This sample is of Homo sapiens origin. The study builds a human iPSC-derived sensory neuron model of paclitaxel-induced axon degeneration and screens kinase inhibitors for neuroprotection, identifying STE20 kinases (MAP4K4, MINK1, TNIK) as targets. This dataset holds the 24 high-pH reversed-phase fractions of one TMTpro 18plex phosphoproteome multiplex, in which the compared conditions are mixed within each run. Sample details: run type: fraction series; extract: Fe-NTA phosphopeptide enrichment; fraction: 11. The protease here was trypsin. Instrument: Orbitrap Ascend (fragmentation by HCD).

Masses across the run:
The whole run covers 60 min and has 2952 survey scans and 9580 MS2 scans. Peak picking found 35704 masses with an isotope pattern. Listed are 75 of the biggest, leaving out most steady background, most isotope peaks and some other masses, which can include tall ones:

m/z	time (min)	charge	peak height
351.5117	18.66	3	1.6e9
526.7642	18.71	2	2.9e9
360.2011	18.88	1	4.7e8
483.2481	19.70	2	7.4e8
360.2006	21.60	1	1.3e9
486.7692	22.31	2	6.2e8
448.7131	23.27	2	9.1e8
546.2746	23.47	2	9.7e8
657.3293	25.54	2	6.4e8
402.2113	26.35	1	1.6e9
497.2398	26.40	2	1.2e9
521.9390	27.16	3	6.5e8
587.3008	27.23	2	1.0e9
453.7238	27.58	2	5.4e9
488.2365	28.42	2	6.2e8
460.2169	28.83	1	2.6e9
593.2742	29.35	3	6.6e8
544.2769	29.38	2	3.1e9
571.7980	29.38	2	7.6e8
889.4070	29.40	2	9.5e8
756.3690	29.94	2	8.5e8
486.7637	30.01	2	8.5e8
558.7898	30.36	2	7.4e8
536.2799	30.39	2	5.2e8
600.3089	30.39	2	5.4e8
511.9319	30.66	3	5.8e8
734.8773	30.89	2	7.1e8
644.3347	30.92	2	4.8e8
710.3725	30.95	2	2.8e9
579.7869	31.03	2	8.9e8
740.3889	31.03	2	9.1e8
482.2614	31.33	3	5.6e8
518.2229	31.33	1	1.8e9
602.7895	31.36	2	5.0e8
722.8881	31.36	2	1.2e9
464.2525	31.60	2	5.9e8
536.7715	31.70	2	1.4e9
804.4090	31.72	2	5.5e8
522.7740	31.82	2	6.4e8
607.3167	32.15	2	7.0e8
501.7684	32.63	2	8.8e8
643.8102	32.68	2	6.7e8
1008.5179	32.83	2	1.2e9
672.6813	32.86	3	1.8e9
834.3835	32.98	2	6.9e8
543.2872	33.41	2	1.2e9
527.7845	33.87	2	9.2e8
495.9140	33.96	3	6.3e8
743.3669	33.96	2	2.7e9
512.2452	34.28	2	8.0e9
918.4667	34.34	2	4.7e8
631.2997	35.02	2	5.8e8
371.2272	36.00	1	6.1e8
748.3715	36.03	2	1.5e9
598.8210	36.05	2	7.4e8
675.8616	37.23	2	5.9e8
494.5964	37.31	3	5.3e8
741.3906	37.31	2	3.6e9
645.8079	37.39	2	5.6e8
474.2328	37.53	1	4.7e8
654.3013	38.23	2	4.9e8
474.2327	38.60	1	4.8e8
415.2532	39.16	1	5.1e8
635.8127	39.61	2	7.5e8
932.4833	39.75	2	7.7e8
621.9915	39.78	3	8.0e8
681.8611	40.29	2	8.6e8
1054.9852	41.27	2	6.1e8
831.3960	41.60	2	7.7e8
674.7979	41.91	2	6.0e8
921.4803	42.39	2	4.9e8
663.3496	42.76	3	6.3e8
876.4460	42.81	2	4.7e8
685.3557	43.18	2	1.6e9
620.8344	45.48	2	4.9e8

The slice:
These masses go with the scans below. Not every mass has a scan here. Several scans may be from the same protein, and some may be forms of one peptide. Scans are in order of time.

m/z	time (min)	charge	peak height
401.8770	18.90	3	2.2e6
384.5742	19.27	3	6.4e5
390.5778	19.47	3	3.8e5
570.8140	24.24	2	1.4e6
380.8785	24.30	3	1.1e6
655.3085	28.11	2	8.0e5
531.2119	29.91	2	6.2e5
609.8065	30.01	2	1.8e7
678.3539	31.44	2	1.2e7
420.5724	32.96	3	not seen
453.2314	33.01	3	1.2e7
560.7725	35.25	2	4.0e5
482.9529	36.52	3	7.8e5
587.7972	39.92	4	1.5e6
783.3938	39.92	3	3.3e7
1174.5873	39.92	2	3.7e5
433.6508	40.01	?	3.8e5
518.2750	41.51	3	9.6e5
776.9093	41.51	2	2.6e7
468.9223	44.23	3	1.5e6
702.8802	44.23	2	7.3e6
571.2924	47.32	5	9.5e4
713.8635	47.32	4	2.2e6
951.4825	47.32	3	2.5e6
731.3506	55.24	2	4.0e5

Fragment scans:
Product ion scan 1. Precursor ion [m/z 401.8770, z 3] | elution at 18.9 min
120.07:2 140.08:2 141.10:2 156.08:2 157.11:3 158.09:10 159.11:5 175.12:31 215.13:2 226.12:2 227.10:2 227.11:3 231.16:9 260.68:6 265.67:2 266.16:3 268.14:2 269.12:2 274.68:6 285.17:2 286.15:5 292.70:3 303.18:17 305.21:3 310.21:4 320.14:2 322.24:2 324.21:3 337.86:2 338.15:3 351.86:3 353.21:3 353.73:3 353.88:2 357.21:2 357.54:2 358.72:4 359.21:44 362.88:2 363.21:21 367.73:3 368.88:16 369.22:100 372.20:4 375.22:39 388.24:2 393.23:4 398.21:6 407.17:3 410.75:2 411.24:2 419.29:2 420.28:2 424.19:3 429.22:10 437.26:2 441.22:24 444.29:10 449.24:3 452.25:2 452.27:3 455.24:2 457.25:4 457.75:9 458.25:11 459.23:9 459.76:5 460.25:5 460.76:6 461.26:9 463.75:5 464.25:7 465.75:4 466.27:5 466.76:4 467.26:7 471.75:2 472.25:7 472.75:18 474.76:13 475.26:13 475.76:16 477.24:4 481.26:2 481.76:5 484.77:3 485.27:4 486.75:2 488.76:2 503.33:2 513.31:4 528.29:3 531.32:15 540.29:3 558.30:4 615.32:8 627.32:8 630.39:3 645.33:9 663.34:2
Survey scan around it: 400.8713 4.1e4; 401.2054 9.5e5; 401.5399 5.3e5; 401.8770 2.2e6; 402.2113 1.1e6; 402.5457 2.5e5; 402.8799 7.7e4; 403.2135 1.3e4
Top hit: [+304.2071]-RSVSS[+79.9663]QR
Estimated confidence: medium
Also possible: [+304.2071]-RSVS[+79.9663]SQR - very low
The site of the modification is ambiguous.
From: Bcl-2-associated transcription factor 1 (BCLAF1, Q9NYF8)
Fragment annotation, assuming the first: 369.22 [p-H3PO4^3], 359.21 [b4-NH3^2], 175.12 [y1], 303.18 [y2], 531.32 [b2-NH3], 158.09 [y1-NH3], 645.33 [y6-H3PO4], 459.23 [y4-H3PO4], 231.16 [b1^2], 274.68 [b2^2], 286.15 [y2-NH3], 466.27 [b6-H3PO4^2], 358.72 [b4-H2O^2], 372.20 [y3-H3PO4], 558.30 [y5-H3PO4], 324.21 [b3^2], 157.11 [y1-H2O], 630.39 [b3-NH3], 266.16 [b2-NH3^2], 367.73 [b4^2], 305.21 [tag ion], 285.17 [y2-H2O], 265.67 [b2-H2O^2]

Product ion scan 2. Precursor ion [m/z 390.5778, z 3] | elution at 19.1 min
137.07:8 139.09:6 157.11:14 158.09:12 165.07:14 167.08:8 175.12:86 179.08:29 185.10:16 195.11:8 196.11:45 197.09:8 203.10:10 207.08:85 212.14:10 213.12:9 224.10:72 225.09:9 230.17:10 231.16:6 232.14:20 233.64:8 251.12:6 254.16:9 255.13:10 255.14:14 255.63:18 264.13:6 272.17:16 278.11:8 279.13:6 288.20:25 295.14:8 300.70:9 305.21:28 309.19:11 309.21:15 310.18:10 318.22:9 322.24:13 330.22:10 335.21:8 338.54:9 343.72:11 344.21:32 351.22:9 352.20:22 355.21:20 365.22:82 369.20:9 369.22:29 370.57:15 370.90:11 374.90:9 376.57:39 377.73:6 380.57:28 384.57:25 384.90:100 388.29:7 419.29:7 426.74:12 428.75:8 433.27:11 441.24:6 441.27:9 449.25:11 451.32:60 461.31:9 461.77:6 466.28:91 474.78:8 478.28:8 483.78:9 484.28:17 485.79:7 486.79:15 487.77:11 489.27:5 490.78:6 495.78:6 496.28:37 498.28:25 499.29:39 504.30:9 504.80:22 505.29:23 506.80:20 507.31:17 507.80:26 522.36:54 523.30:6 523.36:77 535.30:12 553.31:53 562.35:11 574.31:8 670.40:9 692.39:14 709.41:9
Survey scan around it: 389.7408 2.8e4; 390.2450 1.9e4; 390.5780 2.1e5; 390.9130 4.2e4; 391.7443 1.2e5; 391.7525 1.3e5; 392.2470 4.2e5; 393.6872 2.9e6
Top hit: [+304.2071]-RRSPPPR
Estimated confidence: high
Also possible: none
From: Serine/arginine-rich splicing factor 3 (SRSF3, P84103) (or a close relative)
Fragment annotation: 384.90 [p-NH3^3], 466.28 [y4], 175.12 [y1], 553.31 [y5], 344.21 [b3-NH3^2], 369.22 [y3], 305.21 [tag ion], 384.57 [p-H2O^3], 352.20 [y3-NH3], 355.21 [y6^2], 272.17 [y2], 309.21 [b2^2], 255.14 [y2-NH3], 692.39 [y6-NH3], 157.11 [y1-H2O], 158.09 [y1-NH3], 535.30 [y5-H2O], 449.25 [y4-NH3], 343.72 [b3-H2O^2], 441.27 [b5-NH3^2], 300.70 [b2-NH3^2], 461.31 [b1], 254.16 [y2-H2O], 709.41 [y6], 233.64 [y4^2], 231.16 [b1^2]

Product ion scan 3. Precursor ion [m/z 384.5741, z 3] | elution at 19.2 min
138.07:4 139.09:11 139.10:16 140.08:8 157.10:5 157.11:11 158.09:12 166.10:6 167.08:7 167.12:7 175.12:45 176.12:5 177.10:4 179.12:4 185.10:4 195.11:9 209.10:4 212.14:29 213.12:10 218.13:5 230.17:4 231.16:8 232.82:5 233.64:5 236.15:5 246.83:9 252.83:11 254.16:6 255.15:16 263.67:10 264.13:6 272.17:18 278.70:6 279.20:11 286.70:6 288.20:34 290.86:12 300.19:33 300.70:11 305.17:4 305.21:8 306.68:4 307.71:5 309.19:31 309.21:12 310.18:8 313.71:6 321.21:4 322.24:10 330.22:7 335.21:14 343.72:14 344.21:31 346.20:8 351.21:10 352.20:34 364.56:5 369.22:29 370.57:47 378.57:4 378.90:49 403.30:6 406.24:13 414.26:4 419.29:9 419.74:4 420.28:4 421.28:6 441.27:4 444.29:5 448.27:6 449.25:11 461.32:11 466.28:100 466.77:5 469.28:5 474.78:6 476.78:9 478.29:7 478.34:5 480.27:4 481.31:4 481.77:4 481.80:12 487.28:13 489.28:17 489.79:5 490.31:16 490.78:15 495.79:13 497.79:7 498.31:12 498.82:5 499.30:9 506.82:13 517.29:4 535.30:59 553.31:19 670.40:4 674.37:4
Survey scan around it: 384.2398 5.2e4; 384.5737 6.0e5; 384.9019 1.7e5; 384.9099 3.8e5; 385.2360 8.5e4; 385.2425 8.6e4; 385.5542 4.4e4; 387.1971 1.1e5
Relative to scan 2, the neutral mass is about 18.01 Da lighter. Recurring here: scan 2's b1, b1^2, b2^2, y1, y2, y3, y4 and y4^2. Moved by the same mass, divided by the ion's charge: that scan's y5 to 535.30, y6^2 to 346.20.
Top hit: [+304.2071]-RRS[-18.0106]PPPR
Estimated confidence: fairly high
Also possible: none
From: Serine/arginine-rich splicing factor 3 (SRSF3, P84103) (or a close relative)
Fragment annotation: 466.28 [y4], 535.30 [y5], 378.90 [p-NH3^3], 175.12 [y1], 352.20 [y3-NH3], 369.22 [y3], 272.17 [y2], 255.15 [y2-NH3], 335.21 [b3-NH3^2], 343.72 [b3^2], 309.21 [b2^2], 158.09 [y1-NH3], 461.32 [b1], 300.70 [b2-NH3^2], 157.11 [y1-H2O], 449.25 [y4-NH3], 351.21 [y3-H2O], 231.16 [b1^2], 346.20 [y6^2], 305.21 [tag ion], 264.13 [S[-18.0106]PP internal], 254.16 [y2-H2O], 448.27 [y4-H2O], 233.64 [y4^2], 517.29 [y5-H2O], 674.37 [y6-NH3], 378.57 [p-H2O^3]

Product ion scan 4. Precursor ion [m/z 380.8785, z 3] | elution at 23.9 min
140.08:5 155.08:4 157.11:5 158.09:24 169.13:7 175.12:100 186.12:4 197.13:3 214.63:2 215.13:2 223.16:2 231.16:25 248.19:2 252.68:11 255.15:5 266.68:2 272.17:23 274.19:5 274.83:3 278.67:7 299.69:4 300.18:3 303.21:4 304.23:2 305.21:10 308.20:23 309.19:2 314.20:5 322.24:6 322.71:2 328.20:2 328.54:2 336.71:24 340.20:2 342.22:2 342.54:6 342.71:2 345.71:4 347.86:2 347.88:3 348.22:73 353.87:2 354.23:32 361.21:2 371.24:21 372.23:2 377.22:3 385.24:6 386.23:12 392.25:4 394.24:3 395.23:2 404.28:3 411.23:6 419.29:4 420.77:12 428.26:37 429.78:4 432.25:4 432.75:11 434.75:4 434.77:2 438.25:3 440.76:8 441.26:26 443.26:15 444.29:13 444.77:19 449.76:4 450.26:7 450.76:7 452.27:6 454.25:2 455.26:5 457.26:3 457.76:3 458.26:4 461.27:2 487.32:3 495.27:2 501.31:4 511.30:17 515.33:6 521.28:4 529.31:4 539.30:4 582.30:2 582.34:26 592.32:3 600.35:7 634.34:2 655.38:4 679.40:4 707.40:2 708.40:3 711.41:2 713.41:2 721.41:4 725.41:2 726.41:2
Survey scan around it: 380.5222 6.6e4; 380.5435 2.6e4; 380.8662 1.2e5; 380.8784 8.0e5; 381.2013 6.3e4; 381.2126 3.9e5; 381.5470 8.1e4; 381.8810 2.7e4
Top hit: [+304.2071]-RAT[+79.9663]GPVR
Estimated confidence: high
Also possible: none
From: Kinesin-like protein KIF13B (KIF13B, Q9NQT8)
Fragment annotation: 175.12 [y1], 348.22 [p-H3PO4^3], 428.26 [y4], 582.34 [y6-H3PO4], 231.16 [b1^2], 158.09 [y1-NH3], 336.71 [b4-H3PO4^2], 308.20 [b3-H3PO4^2], 371.24 [y3], 511.30 [y5-H3PO4], 305.21 [tag ion], 169.13 [PV-CO internal], 411.23 [y4-NH3], 385.24 [b5-H3PO4^2], 515.33 [b2-NH3], 157.11 [y1-H2O], 274.19 [y2], 186.12 [y3^2], 155.08 [GP internal], 197.13 [PV internal], 214.63 [y4^2], 266.68 [b2^2], 434.77 [b6-H3PO4^2]

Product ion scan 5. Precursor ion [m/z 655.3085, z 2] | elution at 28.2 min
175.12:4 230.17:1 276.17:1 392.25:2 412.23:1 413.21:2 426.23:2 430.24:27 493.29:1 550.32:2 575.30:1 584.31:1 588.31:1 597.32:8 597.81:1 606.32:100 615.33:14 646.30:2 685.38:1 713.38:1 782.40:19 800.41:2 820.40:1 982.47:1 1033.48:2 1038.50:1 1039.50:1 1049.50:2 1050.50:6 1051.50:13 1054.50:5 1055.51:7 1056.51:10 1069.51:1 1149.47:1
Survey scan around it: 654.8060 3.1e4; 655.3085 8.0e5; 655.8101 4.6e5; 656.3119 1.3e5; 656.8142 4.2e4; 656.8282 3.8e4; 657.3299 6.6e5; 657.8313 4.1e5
Top hit: [+304.2071]-STGYS[+79.9663]PGTR
Estimated confidence: high
Also possible: none
From: Rho GTPase-activating protein 39 (ARHGAP39, Q9C0H5)
Fragment annotation: 606.32 [p-H3PO4^2], 430.24 [y4], 782.40 [b5-H3PO4], 175.12 [y1], 646.30 [p-H2O^2], 413.21 [y4-NH3], 550.32 [b3], 392.25 [b1], 713.38 [b4], 412.23 [y4-H2O], 276.17 [y2], 685.38 [a4], 493.29 [b2], 820.40 [y8-H3PO4]

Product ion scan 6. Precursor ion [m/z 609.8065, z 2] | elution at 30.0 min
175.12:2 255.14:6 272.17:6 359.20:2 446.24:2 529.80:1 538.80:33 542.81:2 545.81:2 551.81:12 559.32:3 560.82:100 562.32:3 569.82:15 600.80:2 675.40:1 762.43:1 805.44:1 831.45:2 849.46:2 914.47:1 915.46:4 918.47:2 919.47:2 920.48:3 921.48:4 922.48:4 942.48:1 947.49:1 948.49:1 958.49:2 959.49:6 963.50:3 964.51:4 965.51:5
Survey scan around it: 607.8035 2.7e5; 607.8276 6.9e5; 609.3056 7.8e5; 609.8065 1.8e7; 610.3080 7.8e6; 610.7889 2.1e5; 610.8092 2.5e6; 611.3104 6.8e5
Top hit: [+304.2071]-S[+79.9663]TSLSSPR
Estimated confidence: low
Also possible: [+304.2071]-STS[+79.9663]LSSPR - very low; [+304.2071]-ST[+79.9663]SLSSPR - very low
The site of the modification is ambiguous.
From: E3 ubiquitin-protein ligase Topors (TOPORS, Q9NS56)
Fragment annotation, assuming the first: 560.82 [p-H3PO4^2], 272.17 [y2], 255.14 [y2-NH3], 562.32 [b3-H3PO4], 559.32 [y5], 849.46 [b6-H3PO4], 359.20 [y3], 175.12 [y1], 600.80 [p-H2O^2], 446.24 [y4], 675.40 [b4-H3PO4], 762.43 [b5-H3PO4]

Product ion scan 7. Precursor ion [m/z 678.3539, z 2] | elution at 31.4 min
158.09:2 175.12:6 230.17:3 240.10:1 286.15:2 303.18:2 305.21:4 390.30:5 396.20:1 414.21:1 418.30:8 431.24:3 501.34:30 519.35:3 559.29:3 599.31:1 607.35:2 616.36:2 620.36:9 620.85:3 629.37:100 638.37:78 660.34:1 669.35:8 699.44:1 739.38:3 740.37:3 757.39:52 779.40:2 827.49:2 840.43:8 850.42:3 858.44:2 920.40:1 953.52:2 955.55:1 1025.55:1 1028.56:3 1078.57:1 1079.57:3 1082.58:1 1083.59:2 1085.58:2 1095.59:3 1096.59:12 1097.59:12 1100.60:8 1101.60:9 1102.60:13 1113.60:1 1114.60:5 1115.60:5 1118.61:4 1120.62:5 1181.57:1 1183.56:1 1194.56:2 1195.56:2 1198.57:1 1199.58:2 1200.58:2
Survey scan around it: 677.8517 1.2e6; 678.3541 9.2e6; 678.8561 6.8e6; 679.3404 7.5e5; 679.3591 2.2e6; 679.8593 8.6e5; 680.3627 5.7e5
Top hit: [+304.2071]-IT[+79.9663]PTQQQR
Estimated confidence: high
Also possible: none
From: Toll-interacting protein (TOLLIP, Q9H0E2)
Fragment annotation: 629.37 [p-H3PO4^2], 757.39 [y6], 501.34 [b2-H3PO4], 840.43 [y7-H3PO4], 418.30 [b1], 669.35 [p-H2O^2], 175.12 [y1], 390.30 [a1], 305.21 [tag ion], 739.38 [y6-H2O], 740.37 [y6-NH3], 431.24 [y3], 559.29 [y4], 827.49 [b5-H3PO4], 303.18 [y2], 286.15 [y2-NH3], 158.09 [y1-NH3], 779.40 [b4-H2O], 955.55 [b6-H3PO4], 660.34 [y5], 699.44 [b4-H3PO4], 414.21 [y3-NH3], 920.40 [y7-H2O], 599.31 [b2]

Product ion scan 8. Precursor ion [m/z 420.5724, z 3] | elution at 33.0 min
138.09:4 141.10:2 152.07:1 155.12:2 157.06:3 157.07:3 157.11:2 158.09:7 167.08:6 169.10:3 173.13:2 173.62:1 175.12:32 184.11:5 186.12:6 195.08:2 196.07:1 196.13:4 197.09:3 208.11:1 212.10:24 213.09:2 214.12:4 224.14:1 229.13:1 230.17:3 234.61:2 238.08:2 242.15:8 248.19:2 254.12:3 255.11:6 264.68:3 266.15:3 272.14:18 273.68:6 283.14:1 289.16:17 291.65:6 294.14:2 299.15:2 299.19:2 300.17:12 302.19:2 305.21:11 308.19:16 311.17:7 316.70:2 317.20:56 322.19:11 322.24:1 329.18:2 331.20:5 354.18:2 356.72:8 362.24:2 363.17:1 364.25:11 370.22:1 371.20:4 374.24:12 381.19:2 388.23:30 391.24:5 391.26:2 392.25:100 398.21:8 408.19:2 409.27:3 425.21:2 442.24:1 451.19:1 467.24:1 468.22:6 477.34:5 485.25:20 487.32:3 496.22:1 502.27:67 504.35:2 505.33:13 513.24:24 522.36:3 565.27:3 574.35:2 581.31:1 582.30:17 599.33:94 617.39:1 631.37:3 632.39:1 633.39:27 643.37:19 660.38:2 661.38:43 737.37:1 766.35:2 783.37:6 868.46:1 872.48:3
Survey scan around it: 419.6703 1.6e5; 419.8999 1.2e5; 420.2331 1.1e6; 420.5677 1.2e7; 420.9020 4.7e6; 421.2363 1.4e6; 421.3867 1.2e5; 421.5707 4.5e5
Top hit: [+304.2071]-SIS[-18.0106]SPNVNR
Estimated confidence: low
Also possible: [+304.2071]-SISS[-18.0106]PNVNR - very low
The site of the modification is ambiguous.
From: Kinesin-like protein KIF13B (KIF13B, Q9NQT8)
Fragment annotation, assuming the first: 392.25 [b1], 599.33 [y5], 502.27 [y4], 661.38 [b4], 175.12 [y1], 388.23 [y3], 633.39 [a4], 212.10 [PN internal], 485.25 [y4-NH3], 643.37 [b4-H2O], 272.14 [y2-NH3], 582.30 [y5-NH3], 289.16 [y2], 505.33 [b2], 300.17 [y5^2], 305.21 [tag ion], 364.25 [a1], 158.09 [y1-NH3], 311.17 [PNV internal], 291.65 [y5-NH3^2], 186.12 [NV-CO internal], 477.34 [a2], 184.11 [PN-CO internal], 371.20 [y3-NH3], 214.12 [NV internal], 487.32 [b2-H2O], 157.06 [S[-18.0106]S internal], 872.48 [b6], 425.21 [PNVN internal], 574.35 [b3], 157.11 [y1-H2O], 737.37 [y7-H2O], 868.46 [y8], 370.22 [y3-H2O]

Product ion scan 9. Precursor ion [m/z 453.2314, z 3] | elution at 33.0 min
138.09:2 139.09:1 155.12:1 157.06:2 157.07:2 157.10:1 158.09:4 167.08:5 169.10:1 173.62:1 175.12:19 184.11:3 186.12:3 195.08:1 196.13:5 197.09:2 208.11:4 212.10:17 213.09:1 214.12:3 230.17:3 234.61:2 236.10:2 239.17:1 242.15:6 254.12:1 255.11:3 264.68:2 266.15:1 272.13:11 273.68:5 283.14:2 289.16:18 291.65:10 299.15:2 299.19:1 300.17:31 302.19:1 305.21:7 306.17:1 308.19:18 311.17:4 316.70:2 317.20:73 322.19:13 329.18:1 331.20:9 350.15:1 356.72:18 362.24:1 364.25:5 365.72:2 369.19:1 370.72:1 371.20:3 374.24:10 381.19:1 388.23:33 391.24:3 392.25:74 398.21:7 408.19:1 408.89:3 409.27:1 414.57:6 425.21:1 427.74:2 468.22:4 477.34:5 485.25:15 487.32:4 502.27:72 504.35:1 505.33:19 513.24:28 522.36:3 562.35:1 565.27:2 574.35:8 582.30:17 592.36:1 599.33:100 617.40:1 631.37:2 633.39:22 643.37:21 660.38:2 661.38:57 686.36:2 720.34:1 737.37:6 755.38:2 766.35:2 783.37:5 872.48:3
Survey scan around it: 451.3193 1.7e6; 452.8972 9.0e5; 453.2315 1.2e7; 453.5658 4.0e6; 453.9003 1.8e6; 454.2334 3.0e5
Top hit: [+304.2071]-SISS[+79.9663]PNVNR
Estimated confidence: medium
Also possible: [+304.2071]-SIS[+79.9663]SPNVNR - very low
The site of the modification is ambiguous.
From: Kinesin-like protein KIF13B (KIF13B, Q9NQT8)
Fragment annotation, assuming the first: 599.33 [y5], 392.25 [b1], 502.27 [y4], 661.38 [b4-H3PO4], 388.23 [y3], 300.17 [y5^2], 175.12 [y1], 505.33 [b2], 289.16 [y2], 212.10 [PN internal], 582.30 [y5-NH3], 485.25 [y4-NH3], 272.13 [y2-NH3], 291.65 [y5-NH3^2], 574.35 [b3-H2O], 305.21 [tag ion], 364.25 [a1], 477.34 [a2], 487.32 [b2-H2O], 311.17 [PNV internal], 158.09 [y1-NH3], 371.20 [y3-NH3], 872.48 [b6-H3PO4], 214.12 [NV internal], 184.11 [PN-CO internal], 186.12 [NV-CO internal], 755.38 [y7-H3PO4], 592.36 [b3], 425.21 [PNVN internal]

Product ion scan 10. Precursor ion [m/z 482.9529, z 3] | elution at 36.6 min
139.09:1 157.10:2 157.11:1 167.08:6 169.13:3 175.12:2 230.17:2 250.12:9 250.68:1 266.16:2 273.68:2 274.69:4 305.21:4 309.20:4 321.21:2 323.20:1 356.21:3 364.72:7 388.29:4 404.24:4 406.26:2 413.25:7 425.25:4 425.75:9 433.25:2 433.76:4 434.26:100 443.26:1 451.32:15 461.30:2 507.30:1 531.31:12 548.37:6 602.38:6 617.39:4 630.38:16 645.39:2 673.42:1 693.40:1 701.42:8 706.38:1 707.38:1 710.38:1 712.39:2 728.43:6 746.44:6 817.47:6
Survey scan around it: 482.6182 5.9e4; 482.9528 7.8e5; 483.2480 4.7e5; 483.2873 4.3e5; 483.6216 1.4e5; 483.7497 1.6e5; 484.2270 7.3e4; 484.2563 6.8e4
Top hit: [+304.2071]-EPVAES[-18.0106]PK[+304.2071]
Estimated confidence: fairly high
Also possible: none
From: Leukocyte receptor cluster member 8 (LENG8, Q96PV6)
Fragment annotation: 434.26 [b1], 630.38 [b3], 451.32 [y1], 531.31 [b2], 701.42 [b4], 364.72 [y4-H2O^2], 548.37 [y2], 728.43 [y4-H2O], 167.08 [S[-18.0106]P internal], 602.38 [a3], 746.44 [y4], 817.47 [y5], 274.69 [y2^2], 309.20 [y3^2], 305.21 [tag ion], 617.39 [y3], 406.26 [a1], 139.09 [S[-18.0106]P-CO internal], 507.30 [y7^2], 673.42 [a4]

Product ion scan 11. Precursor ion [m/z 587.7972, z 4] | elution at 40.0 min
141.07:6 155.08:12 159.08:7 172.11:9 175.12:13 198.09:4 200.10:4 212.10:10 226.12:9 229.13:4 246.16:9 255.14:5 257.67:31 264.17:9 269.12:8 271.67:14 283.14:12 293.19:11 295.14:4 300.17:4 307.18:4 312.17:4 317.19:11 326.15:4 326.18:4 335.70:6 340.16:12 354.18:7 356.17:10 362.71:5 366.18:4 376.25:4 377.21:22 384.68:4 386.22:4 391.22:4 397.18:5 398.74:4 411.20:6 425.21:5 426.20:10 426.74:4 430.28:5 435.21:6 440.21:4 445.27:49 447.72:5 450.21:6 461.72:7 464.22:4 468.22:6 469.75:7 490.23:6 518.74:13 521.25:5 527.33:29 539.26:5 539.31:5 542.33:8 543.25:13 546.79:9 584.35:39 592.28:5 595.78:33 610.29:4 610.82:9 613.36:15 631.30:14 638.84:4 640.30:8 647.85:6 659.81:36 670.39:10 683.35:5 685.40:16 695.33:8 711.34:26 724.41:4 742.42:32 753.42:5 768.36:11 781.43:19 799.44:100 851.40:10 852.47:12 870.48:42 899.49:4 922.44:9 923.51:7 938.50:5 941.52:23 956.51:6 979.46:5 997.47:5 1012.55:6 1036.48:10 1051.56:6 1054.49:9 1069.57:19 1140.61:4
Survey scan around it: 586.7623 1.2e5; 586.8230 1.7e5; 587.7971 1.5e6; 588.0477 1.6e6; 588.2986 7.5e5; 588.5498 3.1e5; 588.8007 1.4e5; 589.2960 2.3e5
Top hit: [+304.2071]-AS[+79.9663]PAGTAGGPGAGAAAGGTGPLAAR
Estimated confidence: high
Also possible: none
From: Transcription initiation factor TFIID subunit 10 (TAF10, Q12962)
Fragment annotation: 799.44 [y9], 445.27 [b2-H3PO4], 870.48 [y10], 584.35 [y6], 742.42 [y8], 527.33 [y5], 711.34 [b4], 941.52 [y11], 1069.57 [y13], 781.43 [y9-H2O], 685.40 [y7], 613.36 [b4-H3PO4], 175.12 [y1], 543.25 [b2], 283.14 [AGGP internal], 155.08 [GP internal], 852.47 [y10-H2O], 317.19 [y3], 768.36 [b5], 1036.48 [b9-H2O], 851.40 [b6-H2O], 212.10 [GGP internal], 670.39 [b5-H3PO4], 264.17 [y5^2], 226.12 [PAG internal], 246.16 [y2], 1054.49 [b9], 922.44 [b7-H2O], 542.33 [b3-H3PO4], 269.12 [GGPG internal], 640.30 [b3], 159.08 [GT internal], 923.51 [y11-H2O], 354.18 [PGAGA internal], 647.85 [y16^2], 141.07 [GT-H2O internal], 956.51 [b9-H3PO4], 1012.55 [y12], 1051.56 [y13-H2O], 430.28 [y4], 425.21 [PGAGAA internal], 362.71 [y8-H2O^2], 979.46 [b8-H2O], 683.35 [a4], 997.47 [b8], 376.25 [b1], 638.84 [y16-H2O^2], 391.22 [y9-H2O^2], 724.41 [y8-H2O], 426.74 [y10-H2O^2], 300.17 [y3-NH3], 899.49 [b8-H3PO4], 1140.61 [y14], 200.10 [AGA internal], 229.13 [y2-NH3]

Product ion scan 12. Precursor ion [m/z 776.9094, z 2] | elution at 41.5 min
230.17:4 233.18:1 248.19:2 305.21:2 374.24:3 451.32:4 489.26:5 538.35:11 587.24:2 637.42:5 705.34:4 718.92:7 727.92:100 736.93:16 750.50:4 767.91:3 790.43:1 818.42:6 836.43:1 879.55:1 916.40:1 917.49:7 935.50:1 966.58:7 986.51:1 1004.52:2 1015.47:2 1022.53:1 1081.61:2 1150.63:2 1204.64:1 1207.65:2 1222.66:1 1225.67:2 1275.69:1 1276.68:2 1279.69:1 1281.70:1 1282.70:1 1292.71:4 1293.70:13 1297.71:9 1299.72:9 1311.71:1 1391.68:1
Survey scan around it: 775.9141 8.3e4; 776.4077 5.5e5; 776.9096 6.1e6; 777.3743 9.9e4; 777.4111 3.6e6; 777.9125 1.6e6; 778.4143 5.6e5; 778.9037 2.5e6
Top hit: [+304.2071]-S[+79.9663]DSELVSK[+304.2071]
Estimated confidence: high
Also possible: none
From: Phosphatidate phosphatase LPIN1 (LPIN1, Q14693)
Fragment annotation: 727.92 [p-H3PO4^2], 538.35 [y2], 917.49 [b6-H3PO4], 966.58 [y6], 818.42 [b5-H3PO4], 489.26 [b2-H3PO4], 637.42 [y3], 451.32 [y1], 705.34 [b4-H3PO4], 750.50 [y4], 767.91 [p-H2O^2], 1081.61 [y7], 305.21 [tag ion], 1004.52 [b7-H3PO4], 587.24 [b2], 1015.47 [b6], 879.55 [y5], 916.40 [b5]

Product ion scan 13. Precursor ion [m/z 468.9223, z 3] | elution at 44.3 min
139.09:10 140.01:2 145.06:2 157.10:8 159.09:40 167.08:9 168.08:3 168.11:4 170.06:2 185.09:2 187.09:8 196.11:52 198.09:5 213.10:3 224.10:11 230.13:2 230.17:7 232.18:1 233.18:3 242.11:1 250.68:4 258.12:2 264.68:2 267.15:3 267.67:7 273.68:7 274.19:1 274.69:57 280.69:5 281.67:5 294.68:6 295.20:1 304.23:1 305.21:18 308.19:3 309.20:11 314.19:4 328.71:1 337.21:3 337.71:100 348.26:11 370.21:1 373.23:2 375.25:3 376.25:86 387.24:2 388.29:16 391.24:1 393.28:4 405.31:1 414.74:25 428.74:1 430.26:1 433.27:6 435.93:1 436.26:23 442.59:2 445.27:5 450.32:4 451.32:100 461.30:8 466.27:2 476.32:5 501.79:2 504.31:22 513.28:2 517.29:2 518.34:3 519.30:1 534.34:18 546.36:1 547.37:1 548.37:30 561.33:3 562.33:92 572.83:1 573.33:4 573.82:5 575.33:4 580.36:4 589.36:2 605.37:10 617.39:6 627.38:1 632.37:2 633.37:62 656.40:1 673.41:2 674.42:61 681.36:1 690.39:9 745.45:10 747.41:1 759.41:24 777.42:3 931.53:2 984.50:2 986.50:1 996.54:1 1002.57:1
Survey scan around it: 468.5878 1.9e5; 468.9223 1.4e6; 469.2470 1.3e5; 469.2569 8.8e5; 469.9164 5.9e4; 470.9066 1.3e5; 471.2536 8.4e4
Top hit: [+304.2071]-AWAGS[+79.9663]PK[+304.2071]
Estimated confidence: high
Also possible: none
From: D-3-phosphoglycerate dehydrogenase (PHGDH, O43175)
Fragment annotation: 451.32 [y1], 337.71 [y4-H3PO4^2], 562.33 [b2], 376.25 [b1], 633.37 [b3], 674.42 [y4-H3PO4], 274.69 [y2^2], 159.09 [imm W], 548.37 [y2], 759.41 [b5-H3PO4], 436.26 [p-H3PO4^3], 534.34 [a2], 305.21 [tag ion], 309.20 [y3-H3PO4^2], 348.26 [a1], 745.45 [y5-H3PO4], 605.37 [a3], 690.39 [b4], 617.39 [y3-H3PO4], 931.53 [y6-H3PO4], 466.27 [y6-H3PO4^2], 230.13 [WA-CO internal], 373.23 [y5-H3PO4^2], 258.12 [WA internal]

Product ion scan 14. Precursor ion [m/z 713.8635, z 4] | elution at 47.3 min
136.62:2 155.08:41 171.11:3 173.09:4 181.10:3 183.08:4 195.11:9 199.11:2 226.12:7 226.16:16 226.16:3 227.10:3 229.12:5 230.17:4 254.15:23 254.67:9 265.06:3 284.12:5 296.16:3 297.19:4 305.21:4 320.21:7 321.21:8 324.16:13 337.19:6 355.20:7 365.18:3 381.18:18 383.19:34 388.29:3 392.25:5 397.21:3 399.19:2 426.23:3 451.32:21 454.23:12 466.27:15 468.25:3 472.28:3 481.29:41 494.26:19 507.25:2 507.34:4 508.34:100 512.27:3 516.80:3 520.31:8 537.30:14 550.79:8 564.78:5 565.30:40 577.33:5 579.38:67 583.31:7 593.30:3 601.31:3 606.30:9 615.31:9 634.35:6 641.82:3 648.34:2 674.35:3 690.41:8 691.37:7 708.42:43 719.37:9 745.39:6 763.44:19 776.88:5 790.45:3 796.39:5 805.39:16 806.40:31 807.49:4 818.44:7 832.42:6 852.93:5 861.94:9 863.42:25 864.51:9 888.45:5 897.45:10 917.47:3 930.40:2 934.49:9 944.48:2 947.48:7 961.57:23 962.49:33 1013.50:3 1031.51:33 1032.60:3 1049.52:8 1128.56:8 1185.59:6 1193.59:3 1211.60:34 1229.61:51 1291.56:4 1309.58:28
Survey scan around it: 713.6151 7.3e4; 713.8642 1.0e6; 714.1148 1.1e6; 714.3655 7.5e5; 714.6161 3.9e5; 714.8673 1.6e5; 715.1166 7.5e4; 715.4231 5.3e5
Top hit: [+304.2071]-SQGGGDGVS[+79.9663]PTPPEGLAPGVEAGK[+304.2071]
Estimated confidence: fairly high
Also possible: [+304.2071]-SQGGGDGVSPT[+79.9663]PPEGLAPGVEAGK[+304.2071] - very low
The site of the modification is ambiguous.
From: Active breakpoint cluster region-related protein (ABR, Q12979)
Fragment annotation, assuming the first: 508.34 [y2], 579.38 [y3], 1229.61 [b11-H3PO4], 708.42 [y4], 155.08 [PG internal], 481.29 [y7^2], 565.30 [PPEGLA internal], 383.19 [PGVE internal], 1031.51 [b9-H3PO4], 962.49 [b8], 806.40 [b6], 1309.58 [b11-H2O], 863.42 [b7], 254.15 [PGV internal], 961.57 [y7], 451.32 [y1], 494.26 [PPEGL internal], 763.44 [y13^2], 381.18 [PPEG internal], 324.16 [PPE internal], 454.23 [PGVEA internal], 864.51 [y6], 195.11 [PP internal], 254.67 [y2^2], 934.49 [a8], 1128.56 [b10-H3PO4], 520.31 [b2], 690.41 [y4-H2O], 226.12 [APG internal], 691.37 [b5], 634.35 [b4], 284.12 [PEG internal], 229.12 [VE internal], 577.33 [b3], 392.25 [b1], 305.21 [tag ion], 807.49 [y5], 226.16 [y1^2], 171.11 [GL internal], 1032.60 [y8], 227.10 [PE internal], 296.16 [PTP internal], 397.21 [PEGL internal], 265.06 [S[+79.9663]P internal], 516.80 [y8^2], 468.25 [PEGLA internal], 472.28 [y7-H2O^2], 674.35 [b5-NH3], 181.10 [PT-H2O internal], 944.48 [b8-H2O], 199.11 [PT internal]

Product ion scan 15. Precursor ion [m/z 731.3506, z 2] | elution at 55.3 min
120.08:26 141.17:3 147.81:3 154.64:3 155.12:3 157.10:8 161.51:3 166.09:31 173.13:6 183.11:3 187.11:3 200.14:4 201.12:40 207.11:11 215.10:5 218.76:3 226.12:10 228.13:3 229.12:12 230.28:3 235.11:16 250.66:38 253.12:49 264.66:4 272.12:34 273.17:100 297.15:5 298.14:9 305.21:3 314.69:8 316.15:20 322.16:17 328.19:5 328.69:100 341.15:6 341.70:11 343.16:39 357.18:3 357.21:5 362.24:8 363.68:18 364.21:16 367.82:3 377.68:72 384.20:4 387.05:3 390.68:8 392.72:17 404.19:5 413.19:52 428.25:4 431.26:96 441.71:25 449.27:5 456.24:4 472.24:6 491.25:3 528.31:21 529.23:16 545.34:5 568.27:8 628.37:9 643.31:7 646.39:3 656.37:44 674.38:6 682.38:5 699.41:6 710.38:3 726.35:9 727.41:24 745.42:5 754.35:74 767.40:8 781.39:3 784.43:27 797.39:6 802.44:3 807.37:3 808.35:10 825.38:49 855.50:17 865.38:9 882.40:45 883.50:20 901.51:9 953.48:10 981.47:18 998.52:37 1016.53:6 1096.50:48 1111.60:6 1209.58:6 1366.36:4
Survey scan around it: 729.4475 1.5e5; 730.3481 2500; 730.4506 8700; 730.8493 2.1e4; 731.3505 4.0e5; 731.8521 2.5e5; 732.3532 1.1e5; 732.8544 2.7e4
Top hit: [+304.2071]-GS[+79.9663]PQAGVDLSF
Estimated confidence: high
Also possible: none
From: Beta-1-syntrophin (SNTB1, Q13884)
Fragment annotation: 431.26 [b2-H3PO4], 754.35 [b4], 253.12 [y2], 825.38 [b5], 1096.50 [b8], 882.40 [b6], 656.37 [b4-H3PO4], 201.12 [LS internal], 343.16 [AGVD internal], 998.52 [b8-H3PO4], 272.12 [GVD internal], 166.09 [y1], 784.43 [b6-H3PO4], 120.08 [imm F], 727.41 [b5-H3PO4], 528.31 [b3-H3PO4], 316.15 [DLS internal], 883.50 [b7-H3PO4], 981.47 [b7], 529.23 [b2], 235.11 [y2-H2O], 229.12 [DL internal], 953.48 [a7], 808.35 [b5-NH3], 226.12 [PQ internal], 298.14 [DLS-H2O internal], 726.35 [a4], 865.38 [b6-NH3], 362.24 [b1], 157.10 [GV internal], 568.27 [PQAGVD internal], 797.39 [a5], 1111.60 [b9-H3PO4], 173.13 [LS-CO internal], 1209.58 [b9], 328.19 [VDL internal], 297.15 [PQA internal], 215.10 [VD internal], 183.11 [LS-H2O internal], 187.11 [VD-CO internal], 305.21 [tag ion], 228.13 [AGV internal], 807.37 [b5-H2O]

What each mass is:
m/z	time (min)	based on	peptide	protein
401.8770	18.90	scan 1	[+304.2071]-RSVSS[+79.9663]QR (site uncertain)	BCLAF1
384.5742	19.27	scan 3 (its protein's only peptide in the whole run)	[+304.2071]-RRS[-18.0106]PPPR	SRSF3 (or a close relative) (rests on one peptide)
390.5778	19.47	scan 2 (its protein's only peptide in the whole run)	[+304.2071]-RRSPPPR	SRSF3 (or a close relative) (rests on one peptide)
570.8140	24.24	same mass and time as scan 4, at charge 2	[+304.2071]-RAT[+79.9663]GPVR	KIF13B
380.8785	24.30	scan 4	[+304.2071]-RAT[+79.9663]GPVR	KIF13B
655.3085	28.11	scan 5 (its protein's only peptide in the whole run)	[+304.2071]-STGYS[+79.9663]PGTR	ARHGAP39 (rests on one peptide)
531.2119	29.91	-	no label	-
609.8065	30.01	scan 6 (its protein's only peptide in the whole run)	[+304.2071]-S[+79.9663]TSLSSPR (site uncertain)	TOPORS (rests on one peptide)
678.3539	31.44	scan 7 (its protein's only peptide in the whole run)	[+304.2071]-IT[+79.9663]PTQQQR	TOLLIP (rests on one peptide)
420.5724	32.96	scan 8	[+304.2071]-SIS[-18.0106]SPNVNR (site uncertain)	KIF13B
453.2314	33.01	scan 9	[+304.2071]-SISS[+79.9663]PNVNR (site uncertain)	KIF13B
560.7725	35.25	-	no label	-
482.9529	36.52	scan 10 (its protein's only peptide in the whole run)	[+304.2071]-EPVAES[-18.0106]PK[+304.2071]	LENG8 (rests on one peptide)
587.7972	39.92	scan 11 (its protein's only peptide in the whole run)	[+304.2071]-AS[+79.9663]PAGTAGGPGAGAAAGGTGPLAAR	TAF10 (rests on one peptide)
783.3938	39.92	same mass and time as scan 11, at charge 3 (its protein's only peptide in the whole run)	[+304.2071]-AS[+79.9663]PAGTAGGPGAGAAAGGTGPLAAR	TAF10 (rests on one peptide)
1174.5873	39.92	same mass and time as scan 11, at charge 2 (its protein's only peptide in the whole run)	[+304.2071]-AS[+79.9663]PAGTAGGPGAGAAAGGTGPLAAR	TAF10 (rests on one peptide)
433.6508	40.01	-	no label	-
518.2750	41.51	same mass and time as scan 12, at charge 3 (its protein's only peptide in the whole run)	[+304.2071]-S[+79.9663]DSELVSK[+304.2071]	LPIN1 (rests on one peptide)
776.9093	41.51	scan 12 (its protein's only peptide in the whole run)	[+304.2071]-S[+79.9663]DSELVSK[+304.2071]	LPIN1 (rests on one peptide)
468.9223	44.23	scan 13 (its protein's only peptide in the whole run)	[+304.2071]-AWAGS[+79.9663]PK[+304.2071]	PHGDH (rests on one peptide)
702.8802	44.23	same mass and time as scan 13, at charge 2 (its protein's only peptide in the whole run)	[+304.2071]-AWAGS[+79.9663]PK[+304.2071]	PHGDH (rests on one peptide)
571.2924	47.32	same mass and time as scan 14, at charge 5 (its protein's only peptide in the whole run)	[+304.2071]-SQGGGDGVS[+79.9663]PTPPEGLAPGVEAGK[+304.2071] (site uncertain)	ABR (rests on one peptide)
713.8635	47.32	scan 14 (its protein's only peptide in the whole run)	[+304.2071]-SQGGGDGVS[+79.9663]PTPPEGLAPGVEAGK[+304.2071] (site uncertain)	ABR (rests on one peptide)
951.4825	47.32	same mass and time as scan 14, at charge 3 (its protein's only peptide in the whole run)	[+304.2071]-SQGGGDGVS[+79.9663]PTPPEGLAPGVEAGK[+304.2071] (site uncertain)	ABR (rests on one peptide)
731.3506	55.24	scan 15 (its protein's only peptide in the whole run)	[+304.2071]-GS[+79.9663]PQAGVDLSF	SNTB1 (rests on one peptide)

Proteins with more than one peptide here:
- Scans 4, 8 and 9: 2 peptides of Kinesin-like protein KIF13B (KIF13B, Q9NQT8). These scans cover residues 1379-1387 and 1769-1775 of its 1826 residues.